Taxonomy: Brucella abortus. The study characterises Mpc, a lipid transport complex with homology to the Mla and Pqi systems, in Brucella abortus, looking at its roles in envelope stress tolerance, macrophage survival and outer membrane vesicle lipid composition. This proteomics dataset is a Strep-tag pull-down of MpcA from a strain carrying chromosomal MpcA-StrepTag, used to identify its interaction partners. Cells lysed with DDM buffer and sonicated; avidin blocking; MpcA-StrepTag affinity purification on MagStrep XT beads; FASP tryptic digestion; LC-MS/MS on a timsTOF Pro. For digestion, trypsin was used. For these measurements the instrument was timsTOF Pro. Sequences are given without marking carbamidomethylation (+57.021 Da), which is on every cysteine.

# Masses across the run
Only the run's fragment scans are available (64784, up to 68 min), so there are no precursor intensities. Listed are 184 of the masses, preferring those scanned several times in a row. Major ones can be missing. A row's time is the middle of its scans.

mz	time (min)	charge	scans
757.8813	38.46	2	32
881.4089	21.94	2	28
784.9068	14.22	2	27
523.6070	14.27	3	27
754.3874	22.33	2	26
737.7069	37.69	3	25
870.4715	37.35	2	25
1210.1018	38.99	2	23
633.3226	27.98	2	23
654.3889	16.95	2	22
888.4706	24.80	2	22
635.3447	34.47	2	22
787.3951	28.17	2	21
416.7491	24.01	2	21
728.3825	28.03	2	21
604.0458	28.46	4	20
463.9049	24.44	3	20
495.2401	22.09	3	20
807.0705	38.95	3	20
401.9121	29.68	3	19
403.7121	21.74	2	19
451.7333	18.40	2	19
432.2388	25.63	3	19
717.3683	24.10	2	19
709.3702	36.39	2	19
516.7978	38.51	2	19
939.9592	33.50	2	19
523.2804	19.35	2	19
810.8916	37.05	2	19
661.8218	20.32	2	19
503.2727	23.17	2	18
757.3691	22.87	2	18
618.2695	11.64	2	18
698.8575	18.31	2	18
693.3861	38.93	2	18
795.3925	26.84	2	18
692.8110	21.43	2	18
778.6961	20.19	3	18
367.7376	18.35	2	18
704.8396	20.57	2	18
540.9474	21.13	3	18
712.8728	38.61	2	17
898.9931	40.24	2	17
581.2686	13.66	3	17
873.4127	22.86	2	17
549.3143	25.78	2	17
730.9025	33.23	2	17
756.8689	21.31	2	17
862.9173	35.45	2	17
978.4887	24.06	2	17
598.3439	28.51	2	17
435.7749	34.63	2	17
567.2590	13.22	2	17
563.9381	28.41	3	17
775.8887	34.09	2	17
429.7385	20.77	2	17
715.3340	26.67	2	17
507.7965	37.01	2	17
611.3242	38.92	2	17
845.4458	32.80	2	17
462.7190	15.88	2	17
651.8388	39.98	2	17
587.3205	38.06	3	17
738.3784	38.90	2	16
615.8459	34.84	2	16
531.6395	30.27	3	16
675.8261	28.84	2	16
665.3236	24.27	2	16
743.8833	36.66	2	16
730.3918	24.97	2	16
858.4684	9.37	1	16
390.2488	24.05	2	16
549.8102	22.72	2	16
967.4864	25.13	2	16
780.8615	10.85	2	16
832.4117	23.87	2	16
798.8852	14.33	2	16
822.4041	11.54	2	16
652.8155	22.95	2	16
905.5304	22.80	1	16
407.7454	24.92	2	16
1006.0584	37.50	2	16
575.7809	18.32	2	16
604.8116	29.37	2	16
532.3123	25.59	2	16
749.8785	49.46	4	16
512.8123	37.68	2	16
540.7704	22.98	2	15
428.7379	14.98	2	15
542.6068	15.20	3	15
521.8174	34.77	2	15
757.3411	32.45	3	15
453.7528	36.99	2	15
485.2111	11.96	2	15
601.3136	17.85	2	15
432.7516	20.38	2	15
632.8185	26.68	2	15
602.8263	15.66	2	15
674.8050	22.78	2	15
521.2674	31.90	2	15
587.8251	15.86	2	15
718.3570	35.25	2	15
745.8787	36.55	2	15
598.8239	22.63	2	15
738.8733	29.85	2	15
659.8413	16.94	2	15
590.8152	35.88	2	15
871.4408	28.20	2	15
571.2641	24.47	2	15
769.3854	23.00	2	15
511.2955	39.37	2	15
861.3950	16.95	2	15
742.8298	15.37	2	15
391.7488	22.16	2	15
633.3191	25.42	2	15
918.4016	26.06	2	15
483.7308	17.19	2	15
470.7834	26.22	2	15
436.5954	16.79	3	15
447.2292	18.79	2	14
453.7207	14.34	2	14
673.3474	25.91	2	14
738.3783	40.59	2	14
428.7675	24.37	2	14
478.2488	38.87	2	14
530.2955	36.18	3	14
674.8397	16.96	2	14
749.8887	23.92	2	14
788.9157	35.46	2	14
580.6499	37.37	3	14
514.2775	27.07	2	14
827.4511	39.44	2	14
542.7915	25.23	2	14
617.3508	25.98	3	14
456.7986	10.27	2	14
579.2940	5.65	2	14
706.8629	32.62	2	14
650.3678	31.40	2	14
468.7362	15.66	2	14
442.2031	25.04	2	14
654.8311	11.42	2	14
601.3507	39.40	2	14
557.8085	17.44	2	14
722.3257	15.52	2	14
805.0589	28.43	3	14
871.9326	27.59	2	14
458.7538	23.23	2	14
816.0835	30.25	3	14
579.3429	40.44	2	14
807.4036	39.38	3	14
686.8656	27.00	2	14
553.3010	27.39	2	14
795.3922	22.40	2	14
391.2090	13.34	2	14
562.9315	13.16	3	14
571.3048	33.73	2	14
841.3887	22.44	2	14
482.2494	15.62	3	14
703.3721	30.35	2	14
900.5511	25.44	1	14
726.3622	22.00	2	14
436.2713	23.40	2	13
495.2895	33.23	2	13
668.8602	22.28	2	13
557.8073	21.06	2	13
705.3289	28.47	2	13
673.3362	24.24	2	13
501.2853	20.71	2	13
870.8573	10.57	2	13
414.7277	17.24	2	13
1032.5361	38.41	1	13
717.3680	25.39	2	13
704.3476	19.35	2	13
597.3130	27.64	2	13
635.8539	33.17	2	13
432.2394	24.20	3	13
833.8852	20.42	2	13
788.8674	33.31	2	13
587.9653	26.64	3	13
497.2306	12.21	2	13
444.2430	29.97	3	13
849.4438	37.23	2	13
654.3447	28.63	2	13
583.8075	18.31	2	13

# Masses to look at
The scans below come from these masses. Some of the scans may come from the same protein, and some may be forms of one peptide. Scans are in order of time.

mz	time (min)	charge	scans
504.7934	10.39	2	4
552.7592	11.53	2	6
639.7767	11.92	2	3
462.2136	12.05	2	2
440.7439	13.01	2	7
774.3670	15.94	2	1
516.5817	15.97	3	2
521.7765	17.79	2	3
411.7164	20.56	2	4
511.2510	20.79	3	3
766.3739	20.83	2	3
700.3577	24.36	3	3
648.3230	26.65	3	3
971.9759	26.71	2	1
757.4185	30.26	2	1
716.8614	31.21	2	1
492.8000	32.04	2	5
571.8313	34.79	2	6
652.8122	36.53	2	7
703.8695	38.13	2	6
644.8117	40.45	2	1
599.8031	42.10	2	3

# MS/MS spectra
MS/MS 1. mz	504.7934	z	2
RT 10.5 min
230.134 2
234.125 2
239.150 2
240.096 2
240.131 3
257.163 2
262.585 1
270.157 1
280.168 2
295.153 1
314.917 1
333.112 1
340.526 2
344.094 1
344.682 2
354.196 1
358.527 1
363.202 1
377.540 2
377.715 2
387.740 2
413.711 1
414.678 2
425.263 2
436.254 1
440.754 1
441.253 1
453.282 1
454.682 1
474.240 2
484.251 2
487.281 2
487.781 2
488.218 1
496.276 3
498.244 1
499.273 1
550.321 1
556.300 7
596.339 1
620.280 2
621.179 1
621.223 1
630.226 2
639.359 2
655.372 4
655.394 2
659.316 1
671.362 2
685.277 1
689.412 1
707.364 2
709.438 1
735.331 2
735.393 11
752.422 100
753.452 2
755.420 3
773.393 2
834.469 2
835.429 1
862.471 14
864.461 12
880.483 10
Candidate sequences:
#1 KQPVMIHR	99%
Protein: Threonine--tRNA ligase (thrS, Q57D65)
Matched peaks: 239.15 = b2-H2O | 240.13 = b2-NH3 | 257.16 = b2 | 295.15 = y2-NH3 | 425.26 = y3 | 436.25 = b4-NH3 | 441.25 = int. PVMI | 453.28 = b4 | 496.28 = parent-NH3++ | 556.30 = y4 | 655.37 = y5 | 735.39 = y6-NH3 | 752.42 = y6 | 834.47 = b7 | 880.48 = y7

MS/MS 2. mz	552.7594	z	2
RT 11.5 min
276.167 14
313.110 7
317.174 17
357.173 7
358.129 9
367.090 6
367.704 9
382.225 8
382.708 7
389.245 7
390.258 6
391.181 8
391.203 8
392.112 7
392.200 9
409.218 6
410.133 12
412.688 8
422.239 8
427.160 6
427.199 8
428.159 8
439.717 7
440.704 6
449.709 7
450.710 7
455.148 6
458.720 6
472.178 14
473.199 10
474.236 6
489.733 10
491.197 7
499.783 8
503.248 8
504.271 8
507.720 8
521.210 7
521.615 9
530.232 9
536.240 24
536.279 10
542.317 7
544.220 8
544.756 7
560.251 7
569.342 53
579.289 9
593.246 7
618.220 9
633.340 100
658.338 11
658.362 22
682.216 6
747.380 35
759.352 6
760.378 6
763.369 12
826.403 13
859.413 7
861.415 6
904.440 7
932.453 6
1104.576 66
Candidate sequences:
#1 GDANNPM(ox)LTR	99%
Protein: Threonine--tRNA ligase (thrS, Q57D65)
Matched peaks: 276.17 = y2 | 317.17 = y5++ | 358.13 = b4 | 389.25 = y3 | 455.15 = b5-NH3 | 472.18 = b5 | 536.28 = y4 | 569.34 = y5-CH4SO | 633.34 = y5 | 747.38 = y6 | 861.42 = y7 | 932.45 = y8

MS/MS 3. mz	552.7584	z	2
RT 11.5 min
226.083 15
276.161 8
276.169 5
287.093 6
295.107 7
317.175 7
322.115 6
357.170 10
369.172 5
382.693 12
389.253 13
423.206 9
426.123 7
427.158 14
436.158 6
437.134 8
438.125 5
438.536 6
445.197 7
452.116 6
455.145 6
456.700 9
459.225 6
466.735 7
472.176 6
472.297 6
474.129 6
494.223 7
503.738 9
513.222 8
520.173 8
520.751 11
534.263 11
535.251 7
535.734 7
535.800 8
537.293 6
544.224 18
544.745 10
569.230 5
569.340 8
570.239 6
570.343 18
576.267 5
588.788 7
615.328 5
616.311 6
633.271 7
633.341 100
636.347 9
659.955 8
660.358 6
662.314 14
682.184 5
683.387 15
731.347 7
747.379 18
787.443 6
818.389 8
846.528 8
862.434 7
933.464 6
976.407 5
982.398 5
The same precursor as scan 2 and at about the same time. Recurring here: that scan's b5, y2, y3, y5, y5++ and y6.
Candidate sequences:
#1 GDANNPM(ox)LTR	99%
Protein: Threonine--tRNA ligase (thrS, Q57D65)
Matched peaks: 226.08 = b3-H2O | 276.17 = y2 | 317.18 = y5++ | 389.25 = y3 | 455.15 = b5-NH3 | 459.23 = int. PM(ox)LT | 466.74 = y8++ | 472.18 = b5 | 569.23 = b6 | 569.34 = y5-CH4SO | 615.33 = y5-H2O | 616.31 = y5-NH3 | 633.34 = y5 | 683.39 = y6-CH4SO | 747.38 = y6

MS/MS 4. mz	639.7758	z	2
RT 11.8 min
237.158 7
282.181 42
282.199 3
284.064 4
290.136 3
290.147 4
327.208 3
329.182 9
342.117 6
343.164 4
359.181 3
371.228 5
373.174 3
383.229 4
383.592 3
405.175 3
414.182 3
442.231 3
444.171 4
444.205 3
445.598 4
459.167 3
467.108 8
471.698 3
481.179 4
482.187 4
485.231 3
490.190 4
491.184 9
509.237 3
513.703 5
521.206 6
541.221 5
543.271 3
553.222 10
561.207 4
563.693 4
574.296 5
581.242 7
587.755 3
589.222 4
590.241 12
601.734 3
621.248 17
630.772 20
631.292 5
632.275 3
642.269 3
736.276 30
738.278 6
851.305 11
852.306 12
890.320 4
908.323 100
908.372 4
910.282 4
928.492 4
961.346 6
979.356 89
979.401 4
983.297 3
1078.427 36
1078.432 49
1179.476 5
Candidate sequences:
#1 VTVAGDDTDDDR	99%
Protein: Threonine--tRNA ligase (thrS, Q57D65)
Matched peaks: 282.18 = b3-H2O | 290.15 = y2 | 329.18 = int. TVAG | 343.16 = int. VAGD | 371.23 = b4 | 405.18 = y3 | 481.18 = y9-H2O++ | 490.19 = y9++ | 543.27 = b6 | 581.24 = y11-H2O++ | 590.24 = y11++ | 621.25 = y5 | 630.77 = parent-H2O++ | 736.28 = y6 | 851.31 = y7 | 890.32 = y8-H2O | 908.32 = y8 | 961.35 = y9-H2O | 979.36 = y9 | 1078.43 = y10 | 1179.48 = y11

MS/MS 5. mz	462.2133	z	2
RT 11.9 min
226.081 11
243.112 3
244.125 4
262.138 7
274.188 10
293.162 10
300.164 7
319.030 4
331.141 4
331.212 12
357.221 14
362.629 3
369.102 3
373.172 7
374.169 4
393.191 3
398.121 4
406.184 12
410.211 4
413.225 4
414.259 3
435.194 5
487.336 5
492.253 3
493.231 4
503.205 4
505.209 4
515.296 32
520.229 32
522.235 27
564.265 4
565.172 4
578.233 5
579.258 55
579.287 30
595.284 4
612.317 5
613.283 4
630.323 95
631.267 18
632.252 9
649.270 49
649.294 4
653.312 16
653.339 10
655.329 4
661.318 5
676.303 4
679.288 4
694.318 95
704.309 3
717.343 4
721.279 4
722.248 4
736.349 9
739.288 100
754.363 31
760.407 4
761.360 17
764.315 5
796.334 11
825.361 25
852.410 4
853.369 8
Candidate sequences:
#1 AICGSMER	90%
Protein: Threonine--tRNA ligase (thrS, Q57D65)
Matched peaks: 331.14 = int. ICG | 435.19 = y3 | 505.21 = y4-NH3 | 522.24 = y4 | 579.26 = y5 | 721.28 = y6-H2O | 722.25 = y6-NH3 | 739.29 = y6

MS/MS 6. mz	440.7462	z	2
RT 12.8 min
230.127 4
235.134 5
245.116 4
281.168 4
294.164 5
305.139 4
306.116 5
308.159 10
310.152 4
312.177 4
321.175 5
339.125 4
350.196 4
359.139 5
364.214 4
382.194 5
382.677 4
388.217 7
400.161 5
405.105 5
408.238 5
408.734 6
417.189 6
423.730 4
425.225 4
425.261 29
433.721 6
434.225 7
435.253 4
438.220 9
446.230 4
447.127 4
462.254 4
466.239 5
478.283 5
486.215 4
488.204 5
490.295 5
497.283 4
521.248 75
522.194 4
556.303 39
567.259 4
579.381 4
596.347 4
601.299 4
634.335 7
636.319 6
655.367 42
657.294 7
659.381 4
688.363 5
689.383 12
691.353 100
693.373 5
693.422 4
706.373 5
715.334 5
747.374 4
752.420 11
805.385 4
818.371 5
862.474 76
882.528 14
Against scan 1, this peptide measures about 128.09 Da lighter. Recurring here: that scan's y3, y4, y5 and y6. Shifted by that mass: scan 1's b7 to 706.37 (b6 here).
Candidate sequences:
#1 QPVMIHR	99%
Protein: Threonine--tRNA ligase (thrS, Q57D65)
Matched peaks: 308.16 = b3-NH3 | 312.18 = y2 | 408.24 = y3-NH3 | 425.26 = y3 | 438.22 = b4-H2O | 556.30 = y4 | 655.37 = y5 | 688.36 = b6-H2O | 706.37 = b6 | 752.42 = y6

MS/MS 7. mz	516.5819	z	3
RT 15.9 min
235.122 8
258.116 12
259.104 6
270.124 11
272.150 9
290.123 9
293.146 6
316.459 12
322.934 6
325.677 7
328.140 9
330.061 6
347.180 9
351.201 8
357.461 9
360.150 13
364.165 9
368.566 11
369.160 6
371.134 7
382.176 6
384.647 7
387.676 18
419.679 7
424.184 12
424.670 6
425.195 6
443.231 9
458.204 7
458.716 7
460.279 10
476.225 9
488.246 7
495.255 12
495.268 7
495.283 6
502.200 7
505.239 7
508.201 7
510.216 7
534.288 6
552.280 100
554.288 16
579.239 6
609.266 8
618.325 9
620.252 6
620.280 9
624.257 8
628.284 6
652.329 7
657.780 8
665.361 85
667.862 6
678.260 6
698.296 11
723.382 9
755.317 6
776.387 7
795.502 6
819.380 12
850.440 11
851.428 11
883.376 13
Candidate sequences:
#1 GPHM(ox)ASTGQIGNSFK	90%
Protein: Threonine--tRNA ligase (thrS, Q57D65)
Matched peaks: 259.10 = int. GNS | 290.12 = b6-H2O++ | 369.16 = b8-H2O++ | 495.26 = y4 | 510.22 = b5 | 552.28 = y5 | 579.24 = b6-H2O | 620.28 = y12-NH3++ | 665.36 = y6 | 698.30 = b7 | 755.32 = b8 | 776.39 = y7-NH3 | 819.38 = b9-CH4SO | 850.44 = y8 | 883.38 = b9

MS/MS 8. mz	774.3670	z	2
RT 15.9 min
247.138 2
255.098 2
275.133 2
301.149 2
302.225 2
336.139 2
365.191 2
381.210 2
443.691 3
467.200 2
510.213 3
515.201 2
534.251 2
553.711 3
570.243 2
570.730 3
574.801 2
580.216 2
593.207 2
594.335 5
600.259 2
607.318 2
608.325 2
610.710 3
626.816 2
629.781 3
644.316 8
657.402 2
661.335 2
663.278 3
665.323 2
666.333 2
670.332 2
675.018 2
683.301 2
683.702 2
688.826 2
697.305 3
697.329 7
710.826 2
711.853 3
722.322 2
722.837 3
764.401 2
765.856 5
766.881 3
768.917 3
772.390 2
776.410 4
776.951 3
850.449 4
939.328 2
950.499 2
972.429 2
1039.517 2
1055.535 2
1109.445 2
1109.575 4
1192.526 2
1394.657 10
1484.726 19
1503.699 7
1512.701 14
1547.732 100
Candidate sequences:
#1 GPHM(ox)ASTGQIGNSFK	90%
Protein: Threonine--tRNA ligase (thrS, Q57D65)
Matched peaks: 381.21 = y3 | 510.21 = b5 | 688.83 = y13-NH3++ | 697.33 = y13++ | 765.86 = parent-NH3++ | 850.45 = y8 | 1109.58 = y11 | 1547.73 = parent

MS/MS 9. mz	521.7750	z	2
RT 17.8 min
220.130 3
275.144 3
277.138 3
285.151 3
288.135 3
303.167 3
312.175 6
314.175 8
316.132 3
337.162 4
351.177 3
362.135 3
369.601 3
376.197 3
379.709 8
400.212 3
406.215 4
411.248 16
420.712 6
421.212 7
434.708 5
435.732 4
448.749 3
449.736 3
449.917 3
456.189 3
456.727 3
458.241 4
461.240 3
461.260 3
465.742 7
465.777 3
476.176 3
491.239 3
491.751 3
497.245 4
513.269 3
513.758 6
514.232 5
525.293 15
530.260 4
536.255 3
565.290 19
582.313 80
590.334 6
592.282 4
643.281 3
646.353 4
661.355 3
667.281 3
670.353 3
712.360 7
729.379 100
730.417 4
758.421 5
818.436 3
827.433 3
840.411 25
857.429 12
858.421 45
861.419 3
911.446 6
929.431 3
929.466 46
Candidate sequences:
#1 LAEFGNVHR	99%
Protein: Threonine--tRNA ligase (thrS, Q57D65)
Matched peaks: 312.18 = y2 | 314.18 = b3 | 351.18 = int. NVH | 411.25 = y3 | 420.71 = y7-H2O++ | 456.73 = y8-NH3++ | 461.24 = b4 | 513.27 = parent-NH3++ | 525.29 = y4 | 565.29 = y5-NH3 | 582.31 = y5 | 712.36 = y6-NH3 | 729.38 = y6 | 840.41 = y7-H2O | 858.42 = y7 | 911.45 = y8-H2O | 929.47 = y8

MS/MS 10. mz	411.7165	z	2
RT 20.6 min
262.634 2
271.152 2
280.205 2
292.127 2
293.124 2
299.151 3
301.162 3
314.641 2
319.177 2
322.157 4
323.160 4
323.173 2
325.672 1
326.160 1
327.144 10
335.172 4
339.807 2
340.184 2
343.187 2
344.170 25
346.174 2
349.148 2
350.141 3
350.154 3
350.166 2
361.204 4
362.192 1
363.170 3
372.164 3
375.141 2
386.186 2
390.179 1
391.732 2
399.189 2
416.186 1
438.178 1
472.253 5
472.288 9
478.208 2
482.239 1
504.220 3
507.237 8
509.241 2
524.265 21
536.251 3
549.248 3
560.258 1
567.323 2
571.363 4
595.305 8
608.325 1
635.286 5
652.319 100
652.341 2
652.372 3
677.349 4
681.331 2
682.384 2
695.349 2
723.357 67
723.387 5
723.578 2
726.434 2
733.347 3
Candidate sequences:
#1 VAGAYWR	99%
Protein: Threonine--tRNA ligase (thrS, Q57D65)
Matched peaks: 322.16 = int. YW-CO | 343.19 = y2-H2O | 344.17 = y2-NH3 | 350.15 = int. YW | 361.20 = y2 | 362.19 = y6++ | 363.17 = int. AGAY | 478.21 = int. GAYW | 507.24 = y3-NH3 | 524.27 = y3 | 595.31 = y4 | 635.29 = y5-NH3 | 652.32 = y5 | 723.36 = y6

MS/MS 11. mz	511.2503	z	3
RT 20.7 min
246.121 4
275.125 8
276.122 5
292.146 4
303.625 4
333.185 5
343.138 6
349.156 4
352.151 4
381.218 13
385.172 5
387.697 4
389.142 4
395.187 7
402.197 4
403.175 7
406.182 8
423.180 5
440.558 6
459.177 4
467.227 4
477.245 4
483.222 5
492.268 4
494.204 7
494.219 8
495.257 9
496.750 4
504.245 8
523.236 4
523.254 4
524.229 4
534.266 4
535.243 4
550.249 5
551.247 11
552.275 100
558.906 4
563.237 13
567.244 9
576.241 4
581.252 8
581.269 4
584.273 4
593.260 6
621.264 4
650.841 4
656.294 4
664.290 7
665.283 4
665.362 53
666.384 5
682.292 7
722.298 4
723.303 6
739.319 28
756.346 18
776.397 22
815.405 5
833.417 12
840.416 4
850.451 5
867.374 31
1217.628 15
Compared with scan 8, the neutral mass is about 15.99 Da lighter. The peaks in common include scan 8's y3 and y8. Moved by the same mass: scan 8's b5 to 494.22.
Candidate sequences:
#1 GPHMASTGQIGNSFK	99%
Protein: Threonine--tRNA ligase (thrS, Q57D65)
Matched peaks: 333.19 = y6++ | 381.22 = y3 | 395.19 = a4 | 423.18 = b4 | 477.25 = y4-H2O | 494.22 = b5 | 495.26 = y4 | 524.23 = int. PHMAS | 534.27 = y5-H2O | 535.24 = y5-NH3 | 552.28 = y5 | 563.24 = b6-H2O | 581.25 = b6 | 664.29 = b7-H2O | 665.36 = y6 | 682.29 = b7 | 739.32 = b8 | 776.40 = y7-NH3 | 833.42 = y8-NH3 | 850.45 = y8 | 867.37 = b9

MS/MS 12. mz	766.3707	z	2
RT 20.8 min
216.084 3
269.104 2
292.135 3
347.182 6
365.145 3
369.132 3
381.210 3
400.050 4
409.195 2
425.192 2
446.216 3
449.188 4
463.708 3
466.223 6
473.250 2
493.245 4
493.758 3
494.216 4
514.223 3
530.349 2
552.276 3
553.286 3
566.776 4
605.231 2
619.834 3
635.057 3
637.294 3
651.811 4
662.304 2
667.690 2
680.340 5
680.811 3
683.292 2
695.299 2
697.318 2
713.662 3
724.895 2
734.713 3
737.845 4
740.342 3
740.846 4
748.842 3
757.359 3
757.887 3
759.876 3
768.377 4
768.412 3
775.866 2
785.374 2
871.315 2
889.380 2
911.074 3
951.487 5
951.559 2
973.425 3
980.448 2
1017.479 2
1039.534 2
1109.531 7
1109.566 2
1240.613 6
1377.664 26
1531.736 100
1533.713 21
Same neutral mass as scan 11, in a different charge state and at about the same time. Recurring here: scan 11's b5, y3 and y5.
Candidate sequences:
#1 GPHMASTGQIGNSFK	99%
Protein: Threonine--tRNA ligase (thrS, Q57D65)
Matched peaks: 292.14 = b3 | 381.21 = y3 | 425.19 = b9-H2O++ | 466.22 = a5 | 494.22 = b5 | 552.28 = y5 | 680.34 = y13-H2O++ | 680.81 = y13-NH3++ | 737.85 = y14++ | 757.36 = parent-H2O++ | 951.49 = y9 | 980.45 = b10 | 1109.57 = y11 | 1240.61 = y12 | 1377.66 = y13 | 1531.74 = parent

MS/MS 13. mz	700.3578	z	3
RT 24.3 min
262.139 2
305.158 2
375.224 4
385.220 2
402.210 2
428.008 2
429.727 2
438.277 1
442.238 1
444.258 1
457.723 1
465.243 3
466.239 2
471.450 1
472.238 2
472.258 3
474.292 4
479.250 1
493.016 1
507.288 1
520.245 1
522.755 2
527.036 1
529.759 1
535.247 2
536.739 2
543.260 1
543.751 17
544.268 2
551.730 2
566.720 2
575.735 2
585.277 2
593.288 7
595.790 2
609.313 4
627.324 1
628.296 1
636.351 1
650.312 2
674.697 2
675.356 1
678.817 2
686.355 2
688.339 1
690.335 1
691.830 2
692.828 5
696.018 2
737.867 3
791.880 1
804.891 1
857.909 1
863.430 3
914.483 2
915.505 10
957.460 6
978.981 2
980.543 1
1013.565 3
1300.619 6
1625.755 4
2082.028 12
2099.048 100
Candidate sequences:
#1 RLDSHGYQEVNTPQVLDK	99%
Protein: Threonine--tRNA ligase (thrS, Q57D65)
Matched peaks: 262.14 = y2 | 305.16 = b5++ | 375.22 = y3 | 385.22 = b3 | 444.26 = a4 | 472.26 = b4 | 474.29 = y4 | 507.29 = y9++ | 520.25 = int. YQEV | 535.25 = b9-NH3++ | 543.75 = b9++ | 593.29 = b10++ | 609.31 = b5 | 627.32 = y11-NH3++ | 650.31 = b11++ | 691.83 = b12-H2O++ | 857.91 = y15++ | 914.48 = y8 | 957.46 = b8 | 1013.57 = y9 | 1625.76 = b14 | 2099.05 = parent

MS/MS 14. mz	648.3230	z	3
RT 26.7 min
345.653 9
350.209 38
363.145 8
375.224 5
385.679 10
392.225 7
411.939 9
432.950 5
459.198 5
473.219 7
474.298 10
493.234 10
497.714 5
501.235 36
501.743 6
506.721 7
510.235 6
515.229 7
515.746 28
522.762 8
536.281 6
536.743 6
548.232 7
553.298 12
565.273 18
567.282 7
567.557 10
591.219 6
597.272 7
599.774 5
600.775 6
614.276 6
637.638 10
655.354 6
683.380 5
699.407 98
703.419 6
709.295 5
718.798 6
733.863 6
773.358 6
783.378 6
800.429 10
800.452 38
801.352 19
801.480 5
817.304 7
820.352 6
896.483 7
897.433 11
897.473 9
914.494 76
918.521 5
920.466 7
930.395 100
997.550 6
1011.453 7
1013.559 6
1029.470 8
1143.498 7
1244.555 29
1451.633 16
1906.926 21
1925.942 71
Against scan 13, this peptide measures about 156.10 Da lighter. The peaks in common include that scan's y3, y4, y8 and y9. Shifted by that mass, divided by the ion's charge: that scan's b8 to 801.35 (b7 here), b10++ to 515.23 (b9++ here).
Candidate sequences:
#1 LDSHGYQEVNTPQVLDK	99%
Protein: Threonine--tRNA ligase (thrS, Q57D65)
Matched peaks: 350.21 = y6++ | 375.22 = y3 | 474.30 = y4 | 506.72 = b9-NH3++ | 510.24 = b5 | 515.23 = b9++ | 553.30 = int. PQVLD | 614.28 = b11-NH3++ | 699.41 = y6 | 773.36 = a7 | 800.45 = y7 | 801.35 = b7 | 896.48 = y8-H2O | 897.47 = y8-NH3 | 914.49 = y8 | 930.40 = b8 | 1011.45 = b9-H2O | 1013.56 = y9 | 1029.47 = b9 | 1143.50 = b10 | 1244.56 = b11 | 1451.63 = b13-H2O

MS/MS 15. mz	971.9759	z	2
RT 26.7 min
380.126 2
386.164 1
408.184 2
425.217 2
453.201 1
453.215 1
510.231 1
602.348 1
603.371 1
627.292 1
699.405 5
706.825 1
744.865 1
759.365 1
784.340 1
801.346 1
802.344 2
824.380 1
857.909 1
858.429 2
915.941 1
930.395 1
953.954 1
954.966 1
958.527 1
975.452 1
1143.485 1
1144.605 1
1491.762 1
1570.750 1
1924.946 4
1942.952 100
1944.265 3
The same neutral mass as scan 14, at another charge and at about the same time. The peaks in common include that scan's b5, b7, b8, b10 and y6.
Candidate sequences:
#1 LDSHGYQEVNTPQVLDK	90%
Protein: Threonine--tRNA ligase (thrS, Q57D65)
Matched peaks: 425.22 = a4 | 453.22 = b4 | 510.23 = b5 | 602.35 = y5 | 699.41 = y6 | 784.34 = b7-NH3 | 801.35 = b7 | 857.91 = y15++ | 930.40 = b8 | 1143.49 = b10 | 1942.95 = parent

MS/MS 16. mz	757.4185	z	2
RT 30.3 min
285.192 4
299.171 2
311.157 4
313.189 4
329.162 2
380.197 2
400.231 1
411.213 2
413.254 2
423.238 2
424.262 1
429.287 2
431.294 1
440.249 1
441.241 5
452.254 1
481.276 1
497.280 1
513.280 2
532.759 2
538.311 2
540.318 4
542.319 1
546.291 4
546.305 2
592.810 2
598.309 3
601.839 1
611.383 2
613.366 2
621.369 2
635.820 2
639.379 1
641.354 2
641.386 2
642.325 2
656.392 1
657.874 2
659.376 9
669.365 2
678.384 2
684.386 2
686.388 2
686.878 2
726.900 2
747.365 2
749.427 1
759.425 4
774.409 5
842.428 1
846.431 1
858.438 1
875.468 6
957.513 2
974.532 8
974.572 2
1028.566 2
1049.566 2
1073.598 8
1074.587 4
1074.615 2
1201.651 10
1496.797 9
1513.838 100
Candidate sequences:
#1 AAGLQVVTDLRNEK	99%
Protein: Threonine--tRNA ligase (thrS, Q57D65)
Matched peaks: 285.19 = a4 | 299.17 = int. GLQ | 313.19 = b4 | 413.25 = a5 | 423.24 = b5-H2O | 441.24 = b5 | 513.28 = int. LRNE | 540.32 = b6 | 546.31 = y4 | 592.81 = y10-NH3++ | 621.37 = b7-H2O | 639.38 = b7 | 657.87 = y11++ | 659.38 = y5 | 686.39 = y12++ | 774.41 = y6 | 858.44 = y7-NH3 | 875.47 = y7 | 957.51 = y8-NH3 | 974.53 = y8 | 1073.60 = y9 | 1201.65 = y10 | 1513.84 = parent

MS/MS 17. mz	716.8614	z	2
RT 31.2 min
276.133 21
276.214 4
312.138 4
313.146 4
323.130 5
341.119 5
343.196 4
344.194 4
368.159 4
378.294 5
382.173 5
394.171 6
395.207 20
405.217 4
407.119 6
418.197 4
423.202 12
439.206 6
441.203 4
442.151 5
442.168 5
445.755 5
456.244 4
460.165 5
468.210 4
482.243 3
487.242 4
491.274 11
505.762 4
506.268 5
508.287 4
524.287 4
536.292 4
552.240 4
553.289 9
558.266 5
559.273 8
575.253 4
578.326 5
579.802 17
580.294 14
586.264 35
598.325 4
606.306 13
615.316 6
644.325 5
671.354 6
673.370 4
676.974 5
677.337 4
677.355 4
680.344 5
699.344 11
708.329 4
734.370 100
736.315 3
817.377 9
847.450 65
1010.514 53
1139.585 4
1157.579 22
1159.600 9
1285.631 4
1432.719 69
Candidate sequences:
#1 FGAFYIGADSEKK	99%
Protein: Threonine--tRNA ligase (thrS, Q57D65)
Matched peaks: 276.13 = b3 | 382.17 = int. AFY | 395.21 = a4 | 423.20 = b4 | 491.27 = y4 | 505.76 = y9++ | 558.27 = a5 | 586.26 = b5 | 606.31 = y5 | 671.35 = a6 | 677.36 = y6 | 699.34 = b6 | 734.37 = y7 | 847.45 = y8 | 1010.51 = y9 | 1139.59 = y10-H2O | 1157.58 = y10 | 1285.63 = y12

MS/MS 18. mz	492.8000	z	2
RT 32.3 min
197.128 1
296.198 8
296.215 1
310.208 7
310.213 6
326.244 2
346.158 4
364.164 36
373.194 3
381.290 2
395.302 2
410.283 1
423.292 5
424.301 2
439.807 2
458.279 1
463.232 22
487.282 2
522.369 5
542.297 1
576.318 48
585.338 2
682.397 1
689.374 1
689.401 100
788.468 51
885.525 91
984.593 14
Candidate sequences:
#1 VPVILVCGK	99%
Protein: Threonine--tRNA ligase (thrS, Q57D65)
Matched peaks: 197.13 = b2 | 296.20 = b3 | 310.21 = int. PVI | 326.24 = int. VIL | 364.16 = y3 | 463.23 = y4 | 522.37 = b5 | 576.32 = y5 | 682.40 = int. PVILVC | 689.40 = y6 | 788.47 = y7 | 885.53 = y8 | 984.59 = parent

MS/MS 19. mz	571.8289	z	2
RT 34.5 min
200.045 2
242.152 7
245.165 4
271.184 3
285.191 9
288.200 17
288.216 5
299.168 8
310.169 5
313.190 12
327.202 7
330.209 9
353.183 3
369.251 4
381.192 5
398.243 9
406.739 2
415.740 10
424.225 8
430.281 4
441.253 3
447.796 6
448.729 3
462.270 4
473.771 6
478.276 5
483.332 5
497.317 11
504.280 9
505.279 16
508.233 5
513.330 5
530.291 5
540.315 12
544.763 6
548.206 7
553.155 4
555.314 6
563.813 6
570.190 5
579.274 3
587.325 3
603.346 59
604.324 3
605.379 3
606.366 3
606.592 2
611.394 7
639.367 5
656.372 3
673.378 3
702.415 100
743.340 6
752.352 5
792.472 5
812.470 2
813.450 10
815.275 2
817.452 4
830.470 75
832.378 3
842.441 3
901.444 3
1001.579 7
Compared with scan 16, this peptide measures about 371.18 Da lighter. Recurring here: that scan's b4, b5 and b6. Shifted by that mass: scan 16's y5 to 288.20 (y2 here), y7 to 504.28 (y4 here), y8 to 603.35 (y5 here), y9 to 702.42 (y6 here), y10 to 830.47 (y7 here).
Candidate sequences:
#1 AAGLQVVTDLR	99%
Protein: Threonine--tRNA ligase (thrS, Q57D65)
Matched peaks: 242.15 = int. LQ | 285.19 = a4 | 288.20 = y2 | 313.19 = b4 | 327.20 = int. QVV | 398.24 = int. GLQV | 406.74 = y7-H2O++ | 415.74 = y7++ | 424.23 = b5-NH3 | 441.25 = b5 | 504.28 = y4 | 540.32 = b6 | 603.35 = y5 | 702.42 = y6 | 812.47 = y7-H2O | 813.45 = y7-NH3 | 830.47 = y7

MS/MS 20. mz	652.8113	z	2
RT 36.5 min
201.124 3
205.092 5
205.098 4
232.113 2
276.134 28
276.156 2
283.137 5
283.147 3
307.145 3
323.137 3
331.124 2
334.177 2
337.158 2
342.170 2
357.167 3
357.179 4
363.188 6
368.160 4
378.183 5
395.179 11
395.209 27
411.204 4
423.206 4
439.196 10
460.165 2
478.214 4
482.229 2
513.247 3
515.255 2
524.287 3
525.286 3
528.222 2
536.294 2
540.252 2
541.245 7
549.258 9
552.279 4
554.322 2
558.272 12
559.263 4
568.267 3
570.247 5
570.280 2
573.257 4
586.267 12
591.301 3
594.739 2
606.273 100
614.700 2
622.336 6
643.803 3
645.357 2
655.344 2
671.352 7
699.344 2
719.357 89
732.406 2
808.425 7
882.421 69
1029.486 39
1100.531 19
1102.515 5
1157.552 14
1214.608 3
Compared with scan 17, the neutral mass is about 128.10 Da lighter. The peaks in common include scan 17's b3, b4, b5 and b6. Moved by the same mass: that scan's y5 to 478.21 (y4 here), y6 to 549.26 (y5 here), y7 to 606.27 (y6 here), y8 to 719.36 (y7 here), y9 to 882.42 (y8 here).
Candidate sequences:
#1 FGAFYIGADSEK	99%
Protein: Threonine--tRNA ligase (thrS, Q57D65)
Matched peaks: 205.10 = b2 | 276.13 = b3 | 276.16 = y2 | 331.12 = int. GADS | 334.18 = int. YIG | 357.18 = int. IGAD | 363.19 = y3 | 395.21 = a4 | 423.21 = b4 | 439.20 = int. GAFY | 478.21 = y4 | 515.26 = y9++ | 549.26 = y5 | 558.27 = a5 | 568.27 = b5-H2O | 570.28 = y11-H2O++ | 586.27 = b5 | 606.27 = y6 | 643.80 = parent-H2O++ | 671.35 = a6 | 699.34 = b6 | 719.36 = y7 | 882.42 = y8 | 1029.49 = b10 | 1100.53 = y10 | 1157.55 = y11

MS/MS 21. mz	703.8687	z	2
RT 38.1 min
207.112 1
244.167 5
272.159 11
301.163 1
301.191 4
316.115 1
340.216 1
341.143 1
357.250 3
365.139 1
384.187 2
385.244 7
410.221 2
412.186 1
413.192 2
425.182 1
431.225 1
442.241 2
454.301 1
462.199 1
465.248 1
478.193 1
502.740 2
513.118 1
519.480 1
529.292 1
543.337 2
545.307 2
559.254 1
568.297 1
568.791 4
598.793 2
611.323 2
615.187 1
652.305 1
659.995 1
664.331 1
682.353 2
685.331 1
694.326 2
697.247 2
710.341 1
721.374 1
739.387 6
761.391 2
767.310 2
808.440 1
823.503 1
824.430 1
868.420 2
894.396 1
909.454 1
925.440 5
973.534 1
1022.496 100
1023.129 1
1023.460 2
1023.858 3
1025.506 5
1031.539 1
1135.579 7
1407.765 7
Candidate sequences:
#1 TGILPGEGAFYGPK	99%
Protein: Threonine--tRNA ligase (thrS, Q57D65)
Matched peaks: 244.17 = y2 | 272.16 = b3 | 301.19 = y3 | 357.25 = a4 | 385.24 = b4 | 412.19 = int. PGEGA | 502.74 = y10-H2O++ | 559.25 = int. PGEGAF | 568.30 = y11++ | 611.32 = y5 | 682.35 = y6 | 739.39 = y7 | 868.42 = y8 | 925.44 = y9 | 1022.50 = y10 | 1135.58 = y11

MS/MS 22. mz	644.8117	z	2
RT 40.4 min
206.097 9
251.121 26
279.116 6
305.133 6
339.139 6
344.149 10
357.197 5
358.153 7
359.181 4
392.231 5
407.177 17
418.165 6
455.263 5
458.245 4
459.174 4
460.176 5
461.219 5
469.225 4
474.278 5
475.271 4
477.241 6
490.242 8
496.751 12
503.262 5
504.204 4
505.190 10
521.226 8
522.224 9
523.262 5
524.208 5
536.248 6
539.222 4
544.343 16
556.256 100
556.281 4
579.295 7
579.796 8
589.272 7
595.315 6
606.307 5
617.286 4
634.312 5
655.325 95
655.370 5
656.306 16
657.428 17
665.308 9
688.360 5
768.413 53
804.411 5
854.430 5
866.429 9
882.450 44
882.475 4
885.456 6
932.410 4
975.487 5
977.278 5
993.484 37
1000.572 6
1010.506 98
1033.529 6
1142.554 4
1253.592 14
Candidate sequences:
#1 MFQNLVSYMR	99%
Protein: Threonine--tRNA ligase (thrS, Q57D65)
Matched peaks: 251.12 = a2 | 279.12 = b2 | 407.18 = b3 | 455.26 = int. QNLV | 469.23 = y3 | 496.75 = y8-H2O++ | 503.26 = int. FQNL | 521.23 = b4 | 539.22 = y4-NH3 | 556.26 = y4 | 579.30 = y9++ | 579.80 = y9++ 13C | 606.31 = a5 | 617.29 = b5-NH3 | 634.31 = b5 | 655.33 = y5 | 768.41 = y6 | 882.45 = y7 | 993.48 = y8-NH3 | 1010.51 = y8

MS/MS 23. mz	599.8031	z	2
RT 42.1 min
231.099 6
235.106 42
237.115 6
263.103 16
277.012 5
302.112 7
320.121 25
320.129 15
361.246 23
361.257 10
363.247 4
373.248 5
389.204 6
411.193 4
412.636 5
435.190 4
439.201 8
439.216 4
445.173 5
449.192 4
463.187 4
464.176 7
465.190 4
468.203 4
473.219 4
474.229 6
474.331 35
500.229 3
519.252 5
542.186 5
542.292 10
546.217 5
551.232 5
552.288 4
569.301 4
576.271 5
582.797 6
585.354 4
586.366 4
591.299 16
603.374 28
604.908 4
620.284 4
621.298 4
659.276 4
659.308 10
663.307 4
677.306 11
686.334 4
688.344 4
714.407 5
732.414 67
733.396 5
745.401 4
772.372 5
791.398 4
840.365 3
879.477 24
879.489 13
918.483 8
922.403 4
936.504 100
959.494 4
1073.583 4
Candidate sequences:
#1 DFGFEEITIK	99%
Protein: Threonine--tRNA ligase (thrS, Q57D65)
Matched peaks: 235.11 = a2 | 263.10 = b2 | 302.11 = b3-H2O | 320.12 = b3 | 361.25 = y3 | 474.33 = y4 | 542.29 = y9++ | 585.35 = y5-H2O | 591.30 = parent-NH3++ | 603.37 = y5 | 714.41 = y6-H2O | 732.41 = y6 | 879.48 = y7 | 918.48 = y8-H2O | 936.50 = y8

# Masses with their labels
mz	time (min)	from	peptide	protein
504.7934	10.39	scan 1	KQPVMIHR	thrS
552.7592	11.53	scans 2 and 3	GDANNPM(ox)LTR	thrS
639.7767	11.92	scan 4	VTVAGDDTDDDR	thrS
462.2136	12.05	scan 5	AICGSMER	thrS
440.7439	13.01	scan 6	QPVMIHR	thrS
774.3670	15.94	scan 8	GPHM(ox)ASTGQIGNSFK	thrS
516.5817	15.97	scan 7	GPHM(ox)ASTGQIGNSFK	thrS
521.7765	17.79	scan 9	LAEFGNVHR	thrS
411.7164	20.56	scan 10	VAGAYWR	thrS
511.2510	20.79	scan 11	GPHMASTGQIGNSFK	thrS
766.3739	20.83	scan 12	GPHMASTGQIGNSFK	thrS
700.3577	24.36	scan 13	RLDSHGYQEVNTPQVLDK	thrS
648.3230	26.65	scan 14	LDSHGYQEVNTPQVLDK	thrS
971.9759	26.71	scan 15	LDSHGYQEVNTPQVLDK	thrS
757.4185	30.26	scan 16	AAGLQVVTDLRNEK	thrS
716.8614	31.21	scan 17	FGAFYIGADSEKK	thrS
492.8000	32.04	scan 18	VPVILVCGK	thrS
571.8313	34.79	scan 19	AAGLQVVTDLR	thrS
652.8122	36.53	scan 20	FGAFYIGADSEK	thrS
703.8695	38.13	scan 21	TGILPGEGAFYGPK	thrS
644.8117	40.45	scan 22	MFQNLVSYMR	thrS
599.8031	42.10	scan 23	DFGFEEITIK	thrS

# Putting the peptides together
- Scans 1, 2, 3, 4, 5, 6, 7, 8, 9, 10, 11, 12, 13, 14, 15, 16, 17, 18, 19, 20, 21, 22 and 23: 18 peptides of Threonine--tRNA ligase (thrS, Q57D65). These scans cover residues 186-200, 204-220, 276-285, 287-304, 323-334, 364-372, 419-428, 466-479, 507-534, 578-591 and 604-612 of its 658 residues.